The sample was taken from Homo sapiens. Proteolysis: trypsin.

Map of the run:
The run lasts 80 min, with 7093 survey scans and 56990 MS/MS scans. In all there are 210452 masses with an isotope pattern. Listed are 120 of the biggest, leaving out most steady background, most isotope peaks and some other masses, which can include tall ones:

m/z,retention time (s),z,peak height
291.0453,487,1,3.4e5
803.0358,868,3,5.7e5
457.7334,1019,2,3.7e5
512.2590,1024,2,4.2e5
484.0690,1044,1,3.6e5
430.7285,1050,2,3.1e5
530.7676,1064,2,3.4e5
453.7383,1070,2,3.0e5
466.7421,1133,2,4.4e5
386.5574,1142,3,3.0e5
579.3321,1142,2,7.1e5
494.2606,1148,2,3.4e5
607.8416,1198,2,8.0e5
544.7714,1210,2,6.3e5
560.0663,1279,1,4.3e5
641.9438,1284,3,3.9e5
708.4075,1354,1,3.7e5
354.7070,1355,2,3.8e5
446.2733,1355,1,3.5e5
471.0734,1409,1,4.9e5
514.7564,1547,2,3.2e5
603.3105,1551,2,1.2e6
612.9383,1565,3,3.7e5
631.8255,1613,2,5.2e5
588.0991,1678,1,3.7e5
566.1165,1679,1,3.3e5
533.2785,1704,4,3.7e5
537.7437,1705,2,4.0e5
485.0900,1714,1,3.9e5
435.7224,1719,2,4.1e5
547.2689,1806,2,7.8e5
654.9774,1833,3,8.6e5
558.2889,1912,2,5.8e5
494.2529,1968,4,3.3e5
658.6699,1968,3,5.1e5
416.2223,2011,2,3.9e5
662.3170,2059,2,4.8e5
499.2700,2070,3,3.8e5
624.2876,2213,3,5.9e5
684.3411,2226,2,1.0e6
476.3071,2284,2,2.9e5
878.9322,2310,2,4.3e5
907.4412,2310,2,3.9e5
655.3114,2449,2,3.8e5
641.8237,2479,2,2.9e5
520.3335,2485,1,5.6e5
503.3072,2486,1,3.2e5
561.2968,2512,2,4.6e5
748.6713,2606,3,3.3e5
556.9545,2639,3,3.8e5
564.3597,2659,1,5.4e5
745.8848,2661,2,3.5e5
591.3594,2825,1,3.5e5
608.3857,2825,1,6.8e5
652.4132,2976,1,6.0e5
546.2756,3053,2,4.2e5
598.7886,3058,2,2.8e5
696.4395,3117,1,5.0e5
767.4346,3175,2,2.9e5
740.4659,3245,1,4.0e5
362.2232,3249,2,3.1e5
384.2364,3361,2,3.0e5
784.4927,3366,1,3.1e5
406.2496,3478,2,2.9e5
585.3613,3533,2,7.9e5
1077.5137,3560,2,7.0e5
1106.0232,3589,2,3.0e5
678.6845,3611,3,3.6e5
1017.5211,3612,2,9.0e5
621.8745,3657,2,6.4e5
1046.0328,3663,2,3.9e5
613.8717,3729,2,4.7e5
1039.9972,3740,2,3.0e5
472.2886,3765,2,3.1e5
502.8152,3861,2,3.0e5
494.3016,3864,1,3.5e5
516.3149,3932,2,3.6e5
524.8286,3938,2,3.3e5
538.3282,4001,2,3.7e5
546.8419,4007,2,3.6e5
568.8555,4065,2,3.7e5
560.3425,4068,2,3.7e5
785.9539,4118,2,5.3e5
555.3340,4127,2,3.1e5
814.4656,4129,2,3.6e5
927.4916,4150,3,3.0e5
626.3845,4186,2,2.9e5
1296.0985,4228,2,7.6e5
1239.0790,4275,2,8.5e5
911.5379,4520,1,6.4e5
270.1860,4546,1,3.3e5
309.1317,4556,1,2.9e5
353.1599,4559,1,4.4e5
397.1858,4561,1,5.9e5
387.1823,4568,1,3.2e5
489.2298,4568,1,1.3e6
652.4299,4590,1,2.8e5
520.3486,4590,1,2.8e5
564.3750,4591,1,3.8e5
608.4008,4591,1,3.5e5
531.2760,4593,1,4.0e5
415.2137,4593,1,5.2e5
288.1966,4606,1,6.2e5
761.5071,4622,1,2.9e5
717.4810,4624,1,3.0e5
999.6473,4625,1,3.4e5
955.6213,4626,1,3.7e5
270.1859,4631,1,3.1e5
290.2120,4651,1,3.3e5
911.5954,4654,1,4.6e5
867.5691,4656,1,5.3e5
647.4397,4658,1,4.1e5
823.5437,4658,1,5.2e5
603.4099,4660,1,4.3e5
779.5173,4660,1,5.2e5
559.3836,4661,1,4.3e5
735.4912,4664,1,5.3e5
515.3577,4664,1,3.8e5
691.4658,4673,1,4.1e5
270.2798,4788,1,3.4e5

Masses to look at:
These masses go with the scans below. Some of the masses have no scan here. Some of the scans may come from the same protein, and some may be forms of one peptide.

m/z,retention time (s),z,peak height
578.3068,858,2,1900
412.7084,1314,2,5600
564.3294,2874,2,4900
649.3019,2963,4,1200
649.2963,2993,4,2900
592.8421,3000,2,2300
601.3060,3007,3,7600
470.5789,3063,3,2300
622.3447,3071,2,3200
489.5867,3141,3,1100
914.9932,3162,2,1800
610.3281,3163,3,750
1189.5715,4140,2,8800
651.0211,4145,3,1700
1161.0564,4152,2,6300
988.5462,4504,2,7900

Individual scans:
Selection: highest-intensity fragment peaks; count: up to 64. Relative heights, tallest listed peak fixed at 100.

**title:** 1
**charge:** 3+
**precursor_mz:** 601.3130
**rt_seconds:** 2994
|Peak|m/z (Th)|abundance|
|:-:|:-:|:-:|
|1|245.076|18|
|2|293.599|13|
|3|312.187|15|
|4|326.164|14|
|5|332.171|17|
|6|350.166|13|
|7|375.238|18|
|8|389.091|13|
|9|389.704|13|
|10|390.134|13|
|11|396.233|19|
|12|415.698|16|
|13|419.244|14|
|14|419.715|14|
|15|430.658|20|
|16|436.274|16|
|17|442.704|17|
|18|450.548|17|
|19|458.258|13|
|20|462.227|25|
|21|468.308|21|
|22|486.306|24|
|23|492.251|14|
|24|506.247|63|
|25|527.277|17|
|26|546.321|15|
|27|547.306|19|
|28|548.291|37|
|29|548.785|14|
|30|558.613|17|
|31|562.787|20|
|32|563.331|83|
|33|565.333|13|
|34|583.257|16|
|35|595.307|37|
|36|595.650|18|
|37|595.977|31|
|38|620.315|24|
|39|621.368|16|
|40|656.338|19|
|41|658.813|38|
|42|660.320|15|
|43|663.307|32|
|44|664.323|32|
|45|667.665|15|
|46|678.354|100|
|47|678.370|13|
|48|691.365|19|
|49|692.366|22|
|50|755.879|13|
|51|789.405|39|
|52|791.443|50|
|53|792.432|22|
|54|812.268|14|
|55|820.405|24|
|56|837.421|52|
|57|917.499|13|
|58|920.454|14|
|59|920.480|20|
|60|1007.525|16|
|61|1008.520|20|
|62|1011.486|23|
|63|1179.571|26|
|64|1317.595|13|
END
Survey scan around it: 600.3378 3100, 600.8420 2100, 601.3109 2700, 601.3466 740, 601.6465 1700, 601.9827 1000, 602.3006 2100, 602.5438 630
Peak assignments:
  678.354 y5
  563.331 y4
  506.247 b9++
  837.421 y14++
  791.443 y6
  658.813 y11++
  595.307 p-H2O+++
  1179.571 y10
  486.306 b4
  620.315 b11++
  1011.486 b9
  920.480 y7
  562.787 b10++
  1008.520 y8 isotope
  558.613 y14+++
  1007.525 y8
  312.187 b5++
  389.704 b7-NH3++
Match: KPLFHGDSEIDQLFR
Match probability: 99%

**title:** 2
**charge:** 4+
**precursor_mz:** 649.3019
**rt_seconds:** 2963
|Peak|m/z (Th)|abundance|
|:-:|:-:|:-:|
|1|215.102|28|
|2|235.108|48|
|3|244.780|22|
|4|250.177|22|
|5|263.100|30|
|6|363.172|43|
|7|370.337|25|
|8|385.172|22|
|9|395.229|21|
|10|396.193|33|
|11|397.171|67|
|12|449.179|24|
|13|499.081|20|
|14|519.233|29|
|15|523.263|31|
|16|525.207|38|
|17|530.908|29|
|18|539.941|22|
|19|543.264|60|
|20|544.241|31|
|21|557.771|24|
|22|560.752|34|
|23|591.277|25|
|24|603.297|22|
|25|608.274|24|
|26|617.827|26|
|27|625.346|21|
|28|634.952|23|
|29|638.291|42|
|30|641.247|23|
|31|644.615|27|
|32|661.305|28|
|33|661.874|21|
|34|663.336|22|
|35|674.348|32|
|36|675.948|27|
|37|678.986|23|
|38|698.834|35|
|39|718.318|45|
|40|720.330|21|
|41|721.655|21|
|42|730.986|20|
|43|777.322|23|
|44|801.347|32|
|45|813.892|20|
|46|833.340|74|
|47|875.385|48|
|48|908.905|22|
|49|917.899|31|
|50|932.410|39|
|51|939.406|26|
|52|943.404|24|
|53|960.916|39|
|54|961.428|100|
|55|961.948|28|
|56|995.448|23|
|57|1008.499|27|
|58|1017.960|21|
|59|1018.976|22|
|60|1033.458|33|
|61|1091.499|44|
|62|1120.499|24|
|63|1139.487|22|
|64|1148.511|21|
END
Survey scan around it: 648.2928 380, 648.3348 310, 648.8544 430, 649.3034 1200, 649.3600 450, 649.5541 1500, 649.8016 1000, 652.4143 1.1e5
Peak assignments:
  833.340 y6
  397.171 b4-NH3
  543.264 b5-H2O
  718.318 y5
  932.410 y7
  960.916 y16++
  698.834 y11++
  560.752 y9++
  1033.458 y8
  396.193 b4-H2O
  674.348 b6
  544.241 b5-NH3
  530.908 y13+++
  1120.499 y9
  603.297 y4
  908.905 y15-NH3++
  1139.487 y19-H2O++
  1148.511 y19++
Match: QAVDFLSNEGHIYSTVDDDH(+57.02)FK
Match probability: 30%
Competing matches: QAVDFLSNEGHIYSTVDDD(+57.02)HFK (prob. 10%); other (prob. 60%)

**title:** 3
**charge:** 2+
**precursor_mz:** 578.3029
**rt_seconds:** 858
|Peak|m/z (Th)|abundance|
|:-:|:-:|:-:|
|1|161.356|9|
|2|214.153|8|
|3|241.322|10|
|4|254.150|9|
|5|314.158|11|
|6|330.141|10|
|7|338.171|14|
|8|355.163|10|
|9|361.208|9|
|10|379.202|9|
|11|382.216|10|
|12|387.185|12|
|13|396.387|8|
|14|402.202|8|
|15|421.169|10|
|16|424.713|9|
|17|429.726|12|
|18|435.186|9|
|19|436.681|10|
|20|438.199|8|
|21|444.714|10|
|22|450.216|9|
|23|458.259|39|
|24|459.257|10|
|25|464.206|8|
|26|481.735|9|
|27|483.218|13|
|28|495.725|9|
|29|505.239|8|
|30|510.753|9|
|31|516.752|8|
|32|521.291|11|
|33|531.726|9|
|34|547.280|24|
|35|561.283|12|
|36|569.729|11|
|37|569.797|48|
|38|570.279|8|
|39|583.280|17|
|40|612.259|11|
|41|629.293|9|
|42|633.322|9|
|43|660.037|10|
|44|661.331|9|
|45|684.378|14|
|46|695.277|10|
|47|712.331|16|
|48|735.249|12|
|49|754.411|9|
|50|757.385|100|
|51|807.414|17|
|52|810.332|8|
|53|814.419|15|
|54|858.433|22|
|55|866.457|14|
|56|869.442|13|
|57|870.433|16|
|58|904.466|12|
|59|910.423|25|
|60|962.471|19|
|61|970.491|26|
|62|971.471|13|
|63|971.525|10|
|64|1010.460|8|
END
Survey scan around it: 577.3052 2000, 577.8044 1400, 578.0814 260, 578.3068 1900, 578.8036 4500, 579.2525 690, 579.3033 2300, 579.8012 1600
Peak assignments:
  569.797 p-NH3++
  458.259 y4
  970.491 y9
  910.423 b8
  869.442 y8
  754.411 y7
  361.208 y3
  438.199 int. PQPD
  402.202 b3
  570.279 b5
Match: (+57.02)-KTDAPQPDVK
Match probability: 85%
Competing matches: K(+57.02)TDAPQPDVK (prob. 5%)

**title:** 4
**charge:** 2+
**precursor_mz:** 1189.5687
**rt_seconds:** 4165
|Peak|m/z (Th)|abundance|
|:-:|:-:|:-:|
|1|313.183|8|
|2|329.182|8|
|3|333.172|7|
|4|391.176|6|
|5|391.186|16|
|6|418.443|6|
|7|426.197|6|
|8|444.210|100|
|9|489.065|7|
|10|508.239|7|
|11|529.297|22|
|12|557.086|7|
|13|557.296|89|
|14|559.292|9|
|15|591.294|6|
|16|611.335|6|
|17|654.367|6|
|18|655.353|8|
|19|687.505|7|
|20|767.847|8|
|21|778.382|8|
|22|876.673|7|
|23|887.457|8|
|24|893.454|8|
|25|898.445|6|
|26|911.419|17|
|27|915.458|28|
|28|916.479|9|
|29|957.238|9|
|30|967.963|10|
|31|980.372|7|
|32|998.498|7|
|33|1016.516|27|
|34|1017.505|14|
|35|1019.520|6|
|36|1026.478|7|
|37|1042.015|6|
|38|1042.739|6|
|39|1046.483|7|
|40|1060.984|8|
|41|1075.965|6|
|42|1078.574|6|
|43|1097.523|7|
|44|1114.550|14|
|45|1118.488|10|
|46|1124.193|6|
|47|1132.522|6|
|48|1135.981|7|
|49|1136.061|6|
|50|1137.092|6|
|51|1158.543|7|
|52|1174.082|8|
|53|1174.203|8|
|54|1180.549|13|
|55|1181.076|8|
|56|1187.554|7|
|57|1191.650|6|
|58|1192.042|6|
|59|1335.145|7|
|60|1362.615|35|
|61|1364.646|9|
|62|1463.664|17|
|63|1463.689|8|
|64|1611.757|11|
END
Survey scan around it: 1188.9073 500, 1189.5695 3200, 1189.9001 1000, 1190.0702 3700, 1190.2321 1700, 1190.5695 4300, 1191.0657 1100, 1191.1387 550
Peak assignments:
  444.210 b4
  557.296 b5
  1362.615 y11
  915.458 b8
  1016.516 b9
  529.297 a5
  911.419 y15++
  1463.664 y12
  391.186 y3
  1180.549 p-H2O++
  967.963 y16++
  1118.488 y9
  329.182 b3
  1060.984 y18++
  887.457 a8
  998.498 b9-H2O
  591.294 y5
  898.445 b8-NH3
  426.197 b4-H2O
Match: (+57.02)-SLADLPNFTPFPDEWTVEDK
Match probability: 40%
Competing matches: other (prob. 60%)

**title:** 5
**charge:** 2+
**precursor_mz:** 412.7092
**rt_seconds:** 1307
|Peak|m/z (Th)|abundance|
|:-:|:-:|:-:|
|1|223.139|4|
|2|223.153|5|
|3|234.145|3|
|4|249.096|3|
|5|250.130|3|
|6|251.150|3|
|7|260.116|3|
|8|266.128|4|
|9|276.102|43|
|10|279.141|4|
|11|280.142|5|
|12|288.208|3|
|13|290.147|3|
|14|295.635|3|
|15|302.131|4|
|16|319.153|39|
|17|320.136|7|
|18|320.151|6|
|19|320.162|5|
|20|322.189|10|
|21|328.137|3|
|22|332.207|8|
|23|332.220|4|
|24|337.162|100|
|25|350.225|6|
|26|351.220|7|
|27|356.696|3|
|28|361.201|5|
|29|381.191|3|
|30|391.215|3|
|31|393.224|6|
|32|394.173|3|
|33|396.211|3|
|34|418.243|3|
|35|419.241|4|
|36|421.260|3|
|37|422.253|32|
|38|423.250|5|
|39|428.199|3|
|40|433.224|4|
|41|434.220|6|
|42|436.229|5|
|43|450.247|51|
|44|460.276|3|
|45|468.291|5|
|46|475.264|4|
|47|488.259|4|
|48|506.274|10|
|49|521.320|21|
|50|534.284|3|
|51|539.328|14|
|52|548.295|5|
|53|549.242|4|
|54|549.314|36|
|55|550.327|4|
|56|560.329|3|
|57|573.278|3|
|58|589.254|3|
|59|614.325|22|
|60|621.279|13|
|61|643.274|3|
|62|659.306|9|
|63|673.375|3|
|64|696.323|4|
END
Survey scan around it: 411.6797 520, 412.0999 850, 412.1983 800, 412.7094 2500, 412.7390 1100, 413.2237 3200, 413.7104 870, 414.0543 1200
Peak assignments:
  337.162 b3
  450.247 b4
  276.102 y2
  319.153 b3-H2O
  549.314 b5
  422.253 a4
  521.320 a5
  320.136 b3-NH3
  433.224 b4-NH3
  488.259 y4
  266.128 int. QH
  251.150 int. HI
Match: AQHIVPC(+57.02)
Match probability: 40%
Competing matches: other (prob. 60%)

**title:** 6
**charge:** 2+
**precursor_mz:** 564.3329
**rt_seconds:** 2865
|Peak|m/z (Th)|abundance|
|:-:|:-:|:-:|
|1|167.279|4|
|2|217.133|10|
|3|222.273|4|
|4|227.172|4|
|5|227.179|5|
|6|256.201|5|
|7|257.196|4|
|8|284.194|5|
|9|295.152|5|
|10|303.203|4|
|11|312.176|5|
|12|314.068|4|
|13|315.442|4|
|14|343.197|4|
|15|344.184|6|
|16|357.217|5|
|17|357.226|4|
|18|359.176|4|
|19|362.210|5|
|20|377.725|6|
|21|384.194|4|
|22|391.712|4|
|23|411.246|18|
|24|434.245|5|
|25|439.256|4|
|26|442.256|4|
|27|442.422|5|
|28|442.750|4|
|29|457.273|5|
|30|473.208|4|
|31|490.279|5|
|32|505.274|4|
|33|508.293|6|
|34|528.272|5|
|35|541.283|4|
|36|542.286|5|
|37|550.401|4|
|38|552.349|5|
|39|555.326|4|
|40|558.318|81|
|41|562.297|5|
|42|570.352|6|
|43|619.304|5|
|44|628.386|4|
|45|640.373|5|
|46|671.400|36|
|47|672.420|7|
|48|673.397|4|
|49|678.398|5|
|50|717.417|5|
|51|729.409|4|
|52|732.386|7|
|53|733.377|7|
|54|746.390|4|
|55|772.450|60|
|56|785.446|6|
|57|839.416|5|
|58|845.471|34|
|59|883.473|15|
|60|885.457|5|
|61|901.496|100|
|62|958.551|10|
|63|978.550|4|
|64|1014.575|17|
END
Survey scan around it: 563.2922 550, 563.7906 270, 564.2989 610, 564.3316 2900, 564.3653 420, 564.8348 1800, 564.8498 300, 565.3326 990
Peak assignments:
  901.496 y7
  558.318 y4
  772.450 y6
  671.400 y5
  411.246 y3
  1014.575 y8
  883.473 y7-H2O
  377.725 y6-H2O++
  344.184 int. LET
  570.352 b5
  457.273 b4
  717.417 b6
  312.176 y2
  362.210 int. TLF
  295.152 y2-NH3
  552.349 b5-H2O
  541.283 y4-NH3
  555.326 p-H2O++
  227.172 b2
  439.256 b4-H2O
Match: LLETLFVHR
Match probability: 99%

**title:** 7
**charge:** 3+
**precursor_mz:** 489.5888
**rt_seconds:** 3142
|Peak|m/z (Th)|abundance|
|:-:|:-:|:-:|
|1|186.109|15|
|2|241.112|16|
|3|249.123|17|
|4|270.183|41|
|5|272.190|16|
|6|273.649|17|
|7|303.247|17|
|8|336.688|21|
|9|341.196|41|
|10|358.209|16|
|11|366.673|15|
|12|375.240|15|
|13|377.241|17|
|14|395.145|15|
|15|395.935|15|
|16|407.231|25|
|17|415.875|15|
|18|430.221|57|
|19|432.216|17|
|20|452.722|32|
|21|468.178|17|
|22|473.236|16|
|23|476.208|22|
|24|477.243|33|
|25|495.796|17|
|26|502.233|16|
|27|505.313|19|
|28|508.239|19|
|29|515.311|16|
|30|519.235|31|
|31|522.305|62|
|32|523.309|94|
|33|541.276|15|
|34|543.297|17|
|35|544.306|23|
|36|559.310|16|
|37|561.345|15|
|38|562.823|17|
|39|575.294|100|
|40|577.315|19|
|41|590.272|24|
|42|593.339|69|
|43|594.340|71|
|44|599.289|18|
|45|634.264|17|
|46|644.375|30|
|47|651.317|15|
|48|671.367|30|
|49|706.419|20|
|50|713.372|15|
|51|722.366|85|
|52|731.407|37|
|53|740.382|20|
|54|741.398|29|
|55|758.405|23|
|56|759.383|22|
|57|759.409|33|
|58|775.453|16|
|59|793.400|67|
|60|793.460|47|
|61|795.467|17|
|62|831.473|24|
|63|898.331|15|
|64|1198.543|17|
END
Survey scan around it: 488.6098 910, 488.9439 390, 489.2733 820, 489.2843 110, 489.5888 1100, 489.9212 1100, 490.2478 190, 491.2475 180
Peak assignments:
  575.294 y5
  722.366 y6
  793.400 y7
  341.196 y3
  270.183 b2
  452.722 y8-NH3++
  519.235 int. FSFH
  599.289 y10++
Match: (+57.02)-VLFEQAFSFHGK
Match probability: 35%
Competing matches: other (prob. 65%)

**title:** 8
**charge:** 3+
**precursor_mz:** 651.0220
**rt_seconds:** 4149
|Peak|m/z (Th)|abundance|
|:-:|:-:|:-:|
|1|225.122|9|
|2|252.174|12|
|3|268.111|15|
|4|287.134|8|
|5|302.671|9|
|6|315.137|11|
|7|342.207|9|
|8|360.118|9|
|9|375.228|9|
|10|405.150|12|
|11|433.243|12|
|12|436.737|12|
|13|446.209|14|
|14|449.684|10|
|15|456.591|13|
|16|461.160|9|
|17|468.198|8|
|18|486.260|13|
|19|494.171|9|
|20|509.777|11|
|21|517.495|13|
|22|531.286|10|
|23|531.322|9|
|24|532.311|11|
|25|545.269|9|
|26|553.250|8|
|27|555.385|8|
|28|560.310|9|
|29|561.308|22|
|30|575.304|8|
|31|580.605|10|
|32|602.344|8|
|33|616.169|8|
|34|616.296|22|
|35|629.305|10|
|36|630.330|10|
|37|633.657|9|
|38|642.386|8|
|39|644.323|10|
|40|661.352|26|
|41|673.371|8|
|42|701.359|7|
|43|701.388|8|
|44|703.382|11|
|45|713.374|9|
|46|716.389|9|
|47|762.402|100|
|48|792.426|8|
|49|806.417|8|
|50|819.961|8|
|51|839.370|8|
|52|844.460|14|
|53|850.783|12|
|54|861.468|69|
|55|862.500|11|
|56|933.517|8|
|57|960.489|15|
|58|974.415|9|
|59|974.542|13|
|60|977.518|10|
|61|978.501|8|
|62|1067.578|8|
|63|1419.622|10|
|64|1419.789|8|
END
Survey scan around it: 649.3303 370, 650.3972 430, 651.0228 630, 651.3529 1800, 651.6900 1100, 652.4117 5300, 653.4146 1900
Peak assignments:
  762.402 y7
  861.468 y8
  661.352 y6
  960.489 b8-NH3
  844.460 y15-NH3++
  974.542 y9
  486.260 y4-NH3
  532.311 b5
  977.518 b8
  644.323 y6-NH3
  375.228 y3
  560.310 y5
  287.134 int. TGQ
  701.359 y12-H2O++
Match: FVTAIW(+31.99)NLLVTTGQEVK
Match probability: 35%
Competing matches: other (prob. 65%)

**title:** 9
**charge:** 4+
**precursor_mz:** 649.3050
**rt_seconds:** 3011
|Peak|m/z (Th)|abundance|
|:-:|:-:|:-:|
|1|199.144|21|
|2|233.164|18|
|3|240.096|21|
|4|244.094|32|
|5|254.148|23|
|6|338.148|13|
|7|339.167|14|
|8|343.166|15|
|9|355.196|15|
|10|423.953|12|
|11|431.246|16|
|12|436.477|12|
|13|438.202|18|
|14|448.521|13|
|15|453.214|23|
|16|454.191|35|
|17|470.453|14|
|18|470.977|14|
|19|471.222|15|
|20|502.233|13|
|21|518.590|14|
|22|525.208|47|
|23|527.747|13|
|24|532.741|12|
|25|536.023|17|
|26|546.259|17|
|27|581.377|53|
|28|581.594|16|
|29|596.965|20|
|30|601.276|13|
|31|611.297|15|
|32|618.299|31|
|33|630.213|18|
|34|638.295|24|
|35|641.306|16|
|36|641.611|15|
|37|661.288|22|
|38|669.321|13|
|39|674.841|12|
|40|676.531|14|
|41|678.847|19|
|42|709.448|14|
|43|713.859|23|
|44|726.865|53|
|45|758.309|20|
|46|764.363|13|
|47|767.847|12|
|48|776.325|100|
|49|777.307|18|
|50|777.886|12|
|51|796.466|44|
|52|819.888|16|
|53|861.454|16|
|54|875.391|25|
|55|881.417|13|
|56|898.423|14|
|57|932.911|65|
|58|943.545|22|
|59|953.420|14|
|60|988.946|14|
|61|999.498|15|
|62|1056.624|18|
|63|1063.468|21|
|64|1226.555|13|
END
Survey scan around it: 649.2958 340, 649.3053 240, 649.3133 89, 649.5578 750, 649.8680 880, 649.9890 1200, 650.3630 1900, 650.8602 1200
Peak assignments:
  776.325 y6
  454.191 b4-NH3
  618.299 b5
  875.391 y7
  453.214 b4-H2O
  661.288 y5
  240.096 b2-NH3
  1063.468 y9
  758.309 y6-H2O
  438.202 y7++
  546.259 y4
  431.246 y3
  471.222 b4
  988.946 y17++
  339.167 b3-NH3
  1226.555 y10
Match: (+57.02)-QAVDFLSNEGHIYSTVDDDHFK
Match probability: 25%
Competing matches: other (prob. 75%)

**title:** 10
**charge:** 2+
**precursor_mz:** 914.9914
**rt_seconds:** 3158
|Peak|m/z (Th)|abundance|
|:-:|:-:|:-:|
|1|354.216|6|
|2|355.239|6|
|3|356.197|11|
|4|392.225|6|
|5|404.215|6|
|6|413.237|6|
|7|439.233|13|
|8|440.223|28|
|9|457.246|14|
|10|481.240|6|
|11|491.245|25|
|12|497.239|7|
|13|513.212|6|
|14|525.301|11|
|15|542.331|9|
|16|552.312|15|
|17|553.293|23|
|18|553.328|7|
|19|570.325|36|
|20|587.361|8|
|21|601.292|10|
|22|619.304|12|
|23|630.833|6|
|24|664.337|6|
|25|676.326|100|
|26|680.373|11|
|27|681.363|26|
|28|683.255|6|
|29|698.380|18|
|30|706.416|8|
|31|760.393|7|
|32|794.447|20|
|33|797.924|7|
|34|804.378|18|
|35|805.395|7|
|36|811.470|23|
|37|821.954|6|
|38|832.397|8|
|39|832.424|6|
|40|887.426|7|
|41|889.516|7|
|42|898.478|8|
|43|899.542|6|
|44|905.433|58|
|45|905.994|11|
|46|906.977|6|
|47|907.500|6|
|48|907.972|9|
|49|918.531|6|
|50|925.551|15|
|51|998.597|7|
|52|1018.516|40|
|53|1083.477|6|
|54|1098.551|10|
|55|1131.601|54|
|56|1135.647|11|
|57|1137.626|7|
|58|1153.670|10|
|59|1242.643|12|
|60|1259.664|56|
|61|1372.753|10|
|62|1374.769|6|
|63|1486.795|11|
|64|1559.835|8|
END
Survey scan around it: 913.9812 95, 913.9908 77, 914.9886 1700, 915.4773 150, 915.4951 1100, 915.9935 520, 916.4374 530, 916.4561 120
Peak assignments:
  676.326 y6
  905.433 y8
  1259.664 y11
  1131.601 y10
  1018.516 y9
  570.325 b6
  440.223 b5-NH3
  681.363 b7-NH3
  491.245 y4
  553.293 b6-NH3
  811.470 b8
  794.447 b8-NH3
  804.378 y7
  698.380 b7
  552.312 b6-H2O
  457.246 b5
  439.233 b5-H2O
  1242.643 y11-NH3
  619.304 y5
  905.994 p-H2O++
  1135.647 b11-H2O
  1486.795 y13
  680.373 b7-H2O
  1372.753 y12
  601.292 y5-H2O
  1153.670 b11
  542.331 a6
  887.426 y8-H2O
  404.215 y3
Match: SLAANLQLLTQGQSEQK
Match probability: 99%

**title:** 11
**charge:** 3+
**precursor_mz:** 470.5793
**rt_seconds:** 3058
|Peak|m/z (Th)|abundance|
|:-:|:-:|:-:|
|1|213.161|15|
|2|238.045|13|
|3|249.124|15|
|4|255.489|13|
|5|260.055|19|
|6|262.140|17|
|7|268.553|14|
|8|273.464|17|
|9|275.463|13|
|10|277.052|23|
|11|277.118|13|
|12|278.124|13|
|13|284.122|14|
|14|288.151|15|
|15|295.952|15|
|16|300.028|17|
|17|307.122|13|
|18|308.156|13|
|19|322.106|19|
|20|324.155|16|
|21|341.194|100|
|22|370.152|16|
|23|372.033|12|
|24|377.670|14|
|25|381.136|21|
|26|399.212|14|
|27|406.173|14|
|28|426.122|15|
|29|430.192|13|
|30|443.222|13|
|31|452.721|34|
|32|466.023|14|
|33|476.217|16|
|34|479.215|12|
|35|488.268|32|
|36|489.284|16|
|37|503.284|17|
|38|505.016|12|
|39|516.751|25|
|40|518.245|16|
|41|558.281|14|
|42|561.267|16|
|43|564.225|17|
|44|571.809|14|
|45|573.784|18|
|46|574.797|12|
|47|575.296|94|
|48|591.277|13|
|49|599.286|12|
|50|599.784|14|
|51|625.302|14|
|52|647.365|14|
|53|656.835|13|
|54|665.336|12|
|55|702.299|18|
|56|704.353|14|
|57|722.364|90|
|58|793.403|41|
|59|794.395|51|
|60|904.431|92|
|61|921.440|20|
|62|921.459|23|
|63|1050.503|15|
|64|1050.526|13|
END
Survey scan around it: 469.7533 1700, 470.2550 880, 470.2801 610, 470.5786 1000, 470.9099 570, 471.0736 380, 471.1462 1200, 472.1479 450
Peak assignments:
  341.194 y3
  575.296 y5
  904.431 y8-NH3
  722.364 y6
  793.403 y7
  452.721 y8-NH3++
  516.751 y9-H2O++
  921.459 y8
  476.217 int. FEQA
  249.124 int. FE-CO
  1050.503 y9
  213.161 b2
  288.151 y5++
  599.784 y10++ isotope
  704.353 y6-H2O
  277.118 int. FE
  599.286 y10++
Match: VLFEQAFSFHGK
Match probability: 99%

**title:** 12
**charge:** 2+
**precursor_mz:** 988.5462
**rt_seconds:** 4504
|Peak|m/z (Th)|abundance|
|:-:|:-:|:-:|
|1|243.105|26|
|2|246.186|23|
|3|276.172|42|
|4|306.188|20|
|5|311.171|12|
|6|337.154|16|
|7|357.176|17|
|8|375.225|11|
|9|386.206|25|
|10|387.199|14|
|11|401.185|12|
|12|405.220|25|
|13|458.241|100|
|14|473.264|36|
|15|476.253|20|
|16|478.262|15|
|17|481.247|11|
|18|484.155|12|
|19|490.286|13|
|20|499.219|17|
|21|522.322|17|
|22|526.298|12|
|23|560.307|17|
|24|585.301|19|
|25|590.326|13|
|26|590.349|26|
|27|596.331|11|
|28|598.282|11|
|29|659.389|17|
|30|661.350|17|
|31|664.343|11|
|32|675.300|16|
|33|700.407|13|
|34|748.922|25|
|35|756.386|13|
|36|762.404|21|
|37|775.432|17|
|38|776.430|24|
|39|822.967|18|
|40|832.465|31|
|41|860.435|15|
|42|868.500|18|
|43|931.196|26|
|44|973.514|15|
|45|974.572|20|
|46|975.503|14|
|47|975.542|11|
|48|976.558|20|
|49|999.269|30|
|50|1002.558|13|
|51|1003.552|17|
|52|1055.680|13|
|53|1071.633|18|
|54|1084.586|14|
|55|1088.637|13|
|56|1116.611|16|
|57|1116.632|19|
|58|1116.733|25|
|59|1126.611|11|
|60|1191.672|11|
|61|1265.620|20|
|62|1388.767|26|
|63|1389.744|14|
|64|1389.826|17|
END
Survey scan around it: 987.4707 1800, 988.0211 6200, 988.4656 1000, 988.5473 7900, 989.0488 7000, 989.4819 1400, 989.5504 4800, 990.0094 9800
Peak assignments:
  458.241 b4-H2O
  276.172 a2
  405.220 b3
  246.186 y2
  762.404 y7
  974.572 y9
  476.253 b4
  560.307 y5
  661.350 y6
  775.432 b6
  387.199 b3-H2O
  1002.558 b8
  375.225 y3
Match: (+57.02)-FVTAIWNLLVTTGQEVK
Match probability: 75%
Competing matches: other (prob. 25%)

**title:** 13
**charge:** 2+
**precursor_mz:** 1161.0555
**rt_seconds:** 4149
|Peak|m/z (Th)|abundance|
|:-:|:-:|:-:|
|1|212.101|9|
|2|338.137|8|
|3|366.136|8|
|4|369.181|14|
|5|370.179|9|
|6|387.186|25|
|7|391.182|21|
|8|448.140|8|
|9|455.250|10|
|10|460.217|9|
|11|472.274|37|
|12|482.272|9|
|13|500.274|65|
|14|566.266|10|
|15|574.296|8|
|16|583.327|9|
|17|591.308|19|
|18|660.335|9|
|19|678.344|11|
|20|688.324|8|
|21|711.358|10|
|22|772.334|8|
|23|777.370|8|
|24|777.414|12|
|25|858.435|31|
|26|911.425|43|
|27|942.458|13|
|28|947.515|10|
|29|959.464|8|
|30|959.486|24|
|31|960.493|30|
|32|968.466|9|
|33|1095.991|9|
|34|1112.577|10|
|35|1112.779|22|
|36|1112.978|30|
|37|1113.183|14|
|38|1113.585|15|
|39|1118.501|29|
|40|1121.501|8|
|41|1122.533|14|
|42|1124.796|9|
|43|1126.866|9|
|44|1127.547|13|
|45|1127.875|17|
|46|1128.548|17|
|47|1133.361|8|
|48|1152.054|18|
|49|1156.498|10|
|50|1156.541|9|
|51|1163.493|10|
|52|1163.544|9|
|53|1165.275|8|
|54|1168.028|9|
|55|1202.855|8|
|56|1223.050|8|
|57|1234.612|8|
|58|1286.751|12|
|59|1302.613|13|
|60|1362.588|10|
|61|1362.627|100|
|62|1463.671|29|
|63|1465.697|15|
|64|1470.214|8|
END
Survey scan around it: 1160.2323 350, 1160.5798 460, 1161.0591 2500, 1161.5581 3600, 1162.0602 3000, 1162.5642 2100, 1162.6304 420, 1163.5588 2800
Peak assignments:
  1362.627 y11
  500.274 b5
  911.425 y15++
  472.274 a5
  858.435 b8
  1118.501 y9
  1463.671 y12
  387.186 b4
  959.486 b9
  391.182 y3
  591.308 y5
  1152.054 p-H2O++
  369.181 b4-H2O
  942.458 b9-NH3
  711.358 b7
  460.217 int. PNFT
  777.370 y6
  959.464 y16-NH3++
  772.334 int. PFPDEW
Match: SLADLPNFTPFPDEWTVEDK
Match probability: 90%

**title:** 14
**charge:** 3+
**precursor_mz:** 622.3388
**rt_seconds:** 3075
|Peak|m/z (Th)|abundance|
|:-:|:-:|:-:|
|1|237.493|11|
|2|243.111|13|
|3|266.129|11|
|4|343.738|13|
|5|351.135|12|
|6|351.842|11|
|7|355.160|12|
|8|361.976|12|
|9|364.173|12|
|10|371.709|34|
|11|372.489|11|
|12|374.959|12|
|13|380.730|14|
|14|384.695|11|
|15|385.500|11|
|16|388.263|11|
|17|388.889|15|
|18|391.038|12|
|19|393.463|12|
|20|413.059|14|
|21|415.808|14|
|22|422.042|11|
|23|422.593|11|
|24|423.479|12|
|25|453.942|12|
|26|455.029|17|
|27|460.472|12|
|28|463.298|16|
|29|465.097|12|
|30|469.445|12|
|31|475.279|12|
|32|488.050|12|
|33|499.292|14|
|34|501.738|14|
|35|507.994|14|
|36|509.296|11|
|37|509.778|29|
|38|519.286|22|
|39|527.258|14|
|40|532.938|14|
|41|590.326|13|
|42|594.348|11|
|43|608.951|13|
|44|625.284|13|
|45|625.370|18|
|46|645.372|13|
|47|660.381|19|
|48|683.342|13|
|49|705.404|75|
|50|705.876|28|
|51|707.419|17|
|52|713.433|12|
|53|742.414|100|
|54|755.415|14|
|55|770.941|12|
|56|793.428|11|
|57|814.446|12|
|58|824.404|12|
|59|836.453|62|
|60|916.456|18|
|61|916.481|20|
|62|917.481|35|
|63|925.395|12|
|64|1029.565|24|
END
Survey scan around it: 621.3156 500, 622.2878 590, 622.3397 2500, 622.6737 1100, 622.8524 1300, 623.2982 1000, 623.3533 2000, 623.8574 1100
Peak assignments:
  742.414 y6
  705.404 b6
  836.453 b7
  371.709 y6++
  509.778 b9-H2O++
  705.876 y12++
  1029.565 y9
  916.481 y8
  755.415 y13++
  499.292 y4-NH3
  243.111 b2
  388.263 y3
Match: (+57.02)-ANIVHLMLSSPEQIQK
Match probability: 70%
Competing matches: other (prob. 30%)

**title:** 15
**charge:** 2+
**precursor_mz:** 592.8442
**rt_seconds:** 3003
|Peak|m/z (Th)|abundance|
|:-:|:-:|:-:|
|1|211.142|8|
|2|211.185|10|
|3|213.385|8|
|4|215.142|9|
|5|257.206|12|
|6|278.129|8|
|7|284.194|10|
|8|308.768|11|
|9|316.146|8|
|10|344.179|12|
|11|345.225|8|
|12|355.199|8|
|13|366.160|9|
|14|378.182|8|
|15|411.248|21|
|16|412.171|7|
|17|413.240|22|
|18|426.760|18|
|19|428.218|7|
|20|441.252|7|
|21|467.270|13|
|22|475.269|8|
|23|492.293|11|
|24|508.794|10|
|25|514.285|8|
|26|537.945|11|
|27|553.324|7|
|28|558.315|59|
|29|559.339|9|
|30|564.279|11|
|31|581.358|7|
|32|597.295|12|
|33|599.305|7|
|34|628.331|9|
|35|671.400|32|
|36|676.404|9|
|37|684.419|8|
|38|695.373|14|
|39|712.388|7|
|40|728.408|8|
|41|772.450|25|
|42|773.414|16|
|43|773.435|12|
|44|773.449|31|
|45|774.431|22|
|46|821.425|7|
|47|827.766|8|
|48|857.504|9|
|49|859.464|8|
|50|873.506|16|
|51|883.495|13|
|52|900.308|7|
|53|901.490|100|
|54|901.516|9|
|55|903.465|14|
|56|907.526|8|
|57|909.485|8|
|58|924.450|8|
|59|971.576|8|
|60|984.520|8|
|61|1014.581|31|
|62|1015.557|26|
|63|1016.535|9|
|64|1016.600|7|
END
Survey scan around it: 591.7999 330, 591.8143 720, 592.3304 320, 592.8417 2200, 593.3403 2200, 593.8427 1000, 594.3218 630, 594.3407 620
Relative to scan 6, the neutral mass is about 57.02 Da heavier. The peaks in common include that scan's y3, y4, y5, y6, y7 and y8. Moved by the same mass: scan 6's b2 to 284.194, b4 to 514.285, b6 to 774.431.
Peak assignments:
  901.490 y7
  558.315 y4
  671.400 y5
  1014.581 y8
  772.450 y6
  774.431 b6
  413.240 b3
  411.248 y3
  873.506 b7
  883.495 y7-H2O
  344.179 int. LET
  284.194 b2
  514.285 b4
Match: (+57.02)-LLETLFVHR
Match probability: 85%
Competing matches: other (prob. 15%)

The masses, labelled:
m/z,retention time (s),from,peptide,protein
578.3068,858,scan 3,(+57.02)-KTDAPQPDVK (site uncertain),CANX
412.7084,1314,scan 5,AQHIVPC(+57.02) (only a guess),"RPA2, if the peptide is right"
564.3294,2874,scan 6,LLETLFVHR,TECR
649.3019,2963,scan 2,QAVDFLSNEGHIYSTVDDDH(+57.02)FK (only a guess),"RPA2, if the peptide is right"
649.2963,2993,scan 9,(+57.02)-QAVDFLSNEGHIYSTVDDDHFK (only a guess),"RPA2, if the peptide is right"
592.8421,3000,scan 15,(+57.02)-LLETLFVHR,TECR
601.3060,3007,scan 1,KPLFHGDSEIDQLFR,CDK1
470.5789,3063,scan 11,VLFEQAFSFHGK,RCOR1 (or a close relative)
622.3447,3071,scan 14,(+57.02)-ANIVHLMLSSPEQIQK (uncertain),"CSE1L, if the peptide is right"
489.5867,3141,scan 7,(+57.02)-VLFEQAFSFHGK (only a guess),"RCOR1 (or a close relative), if the peptide is right"
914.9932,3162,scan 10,SLAANLQLLTQGQSEQK,TBCD
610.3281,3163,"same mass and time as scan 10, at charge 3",SLAANLQLLTQGQSEQK,TBCD
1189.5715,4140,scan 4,(+57.02)-SLADLPNFTPFPDEWTVEDK (only a guess),"RCOR1 (or a close relative), if the peptide is right"
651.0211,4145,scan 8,FVTAIW(+31.99)NLLVTTGQEVK (only a guess),"CSE1L, if the peptide is right"
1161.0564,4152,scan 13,SLADLPNFTPFPDEWTVEDK,RCOR1 (or a close relative)
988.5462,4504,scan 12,(+57.02)-FVTAIWNLLVTTGQEVK (uncertain),"CSE1L, if the peptide is right"

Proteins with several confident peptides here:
- Scans 11 and 13: 2 peptides of REST corepressor 1 (RCOR1, Q9UKL0). These scans cover residues 181-212 of its 485 residues. Each could also come from a close relative. Scans 4 and 7 may belong here too.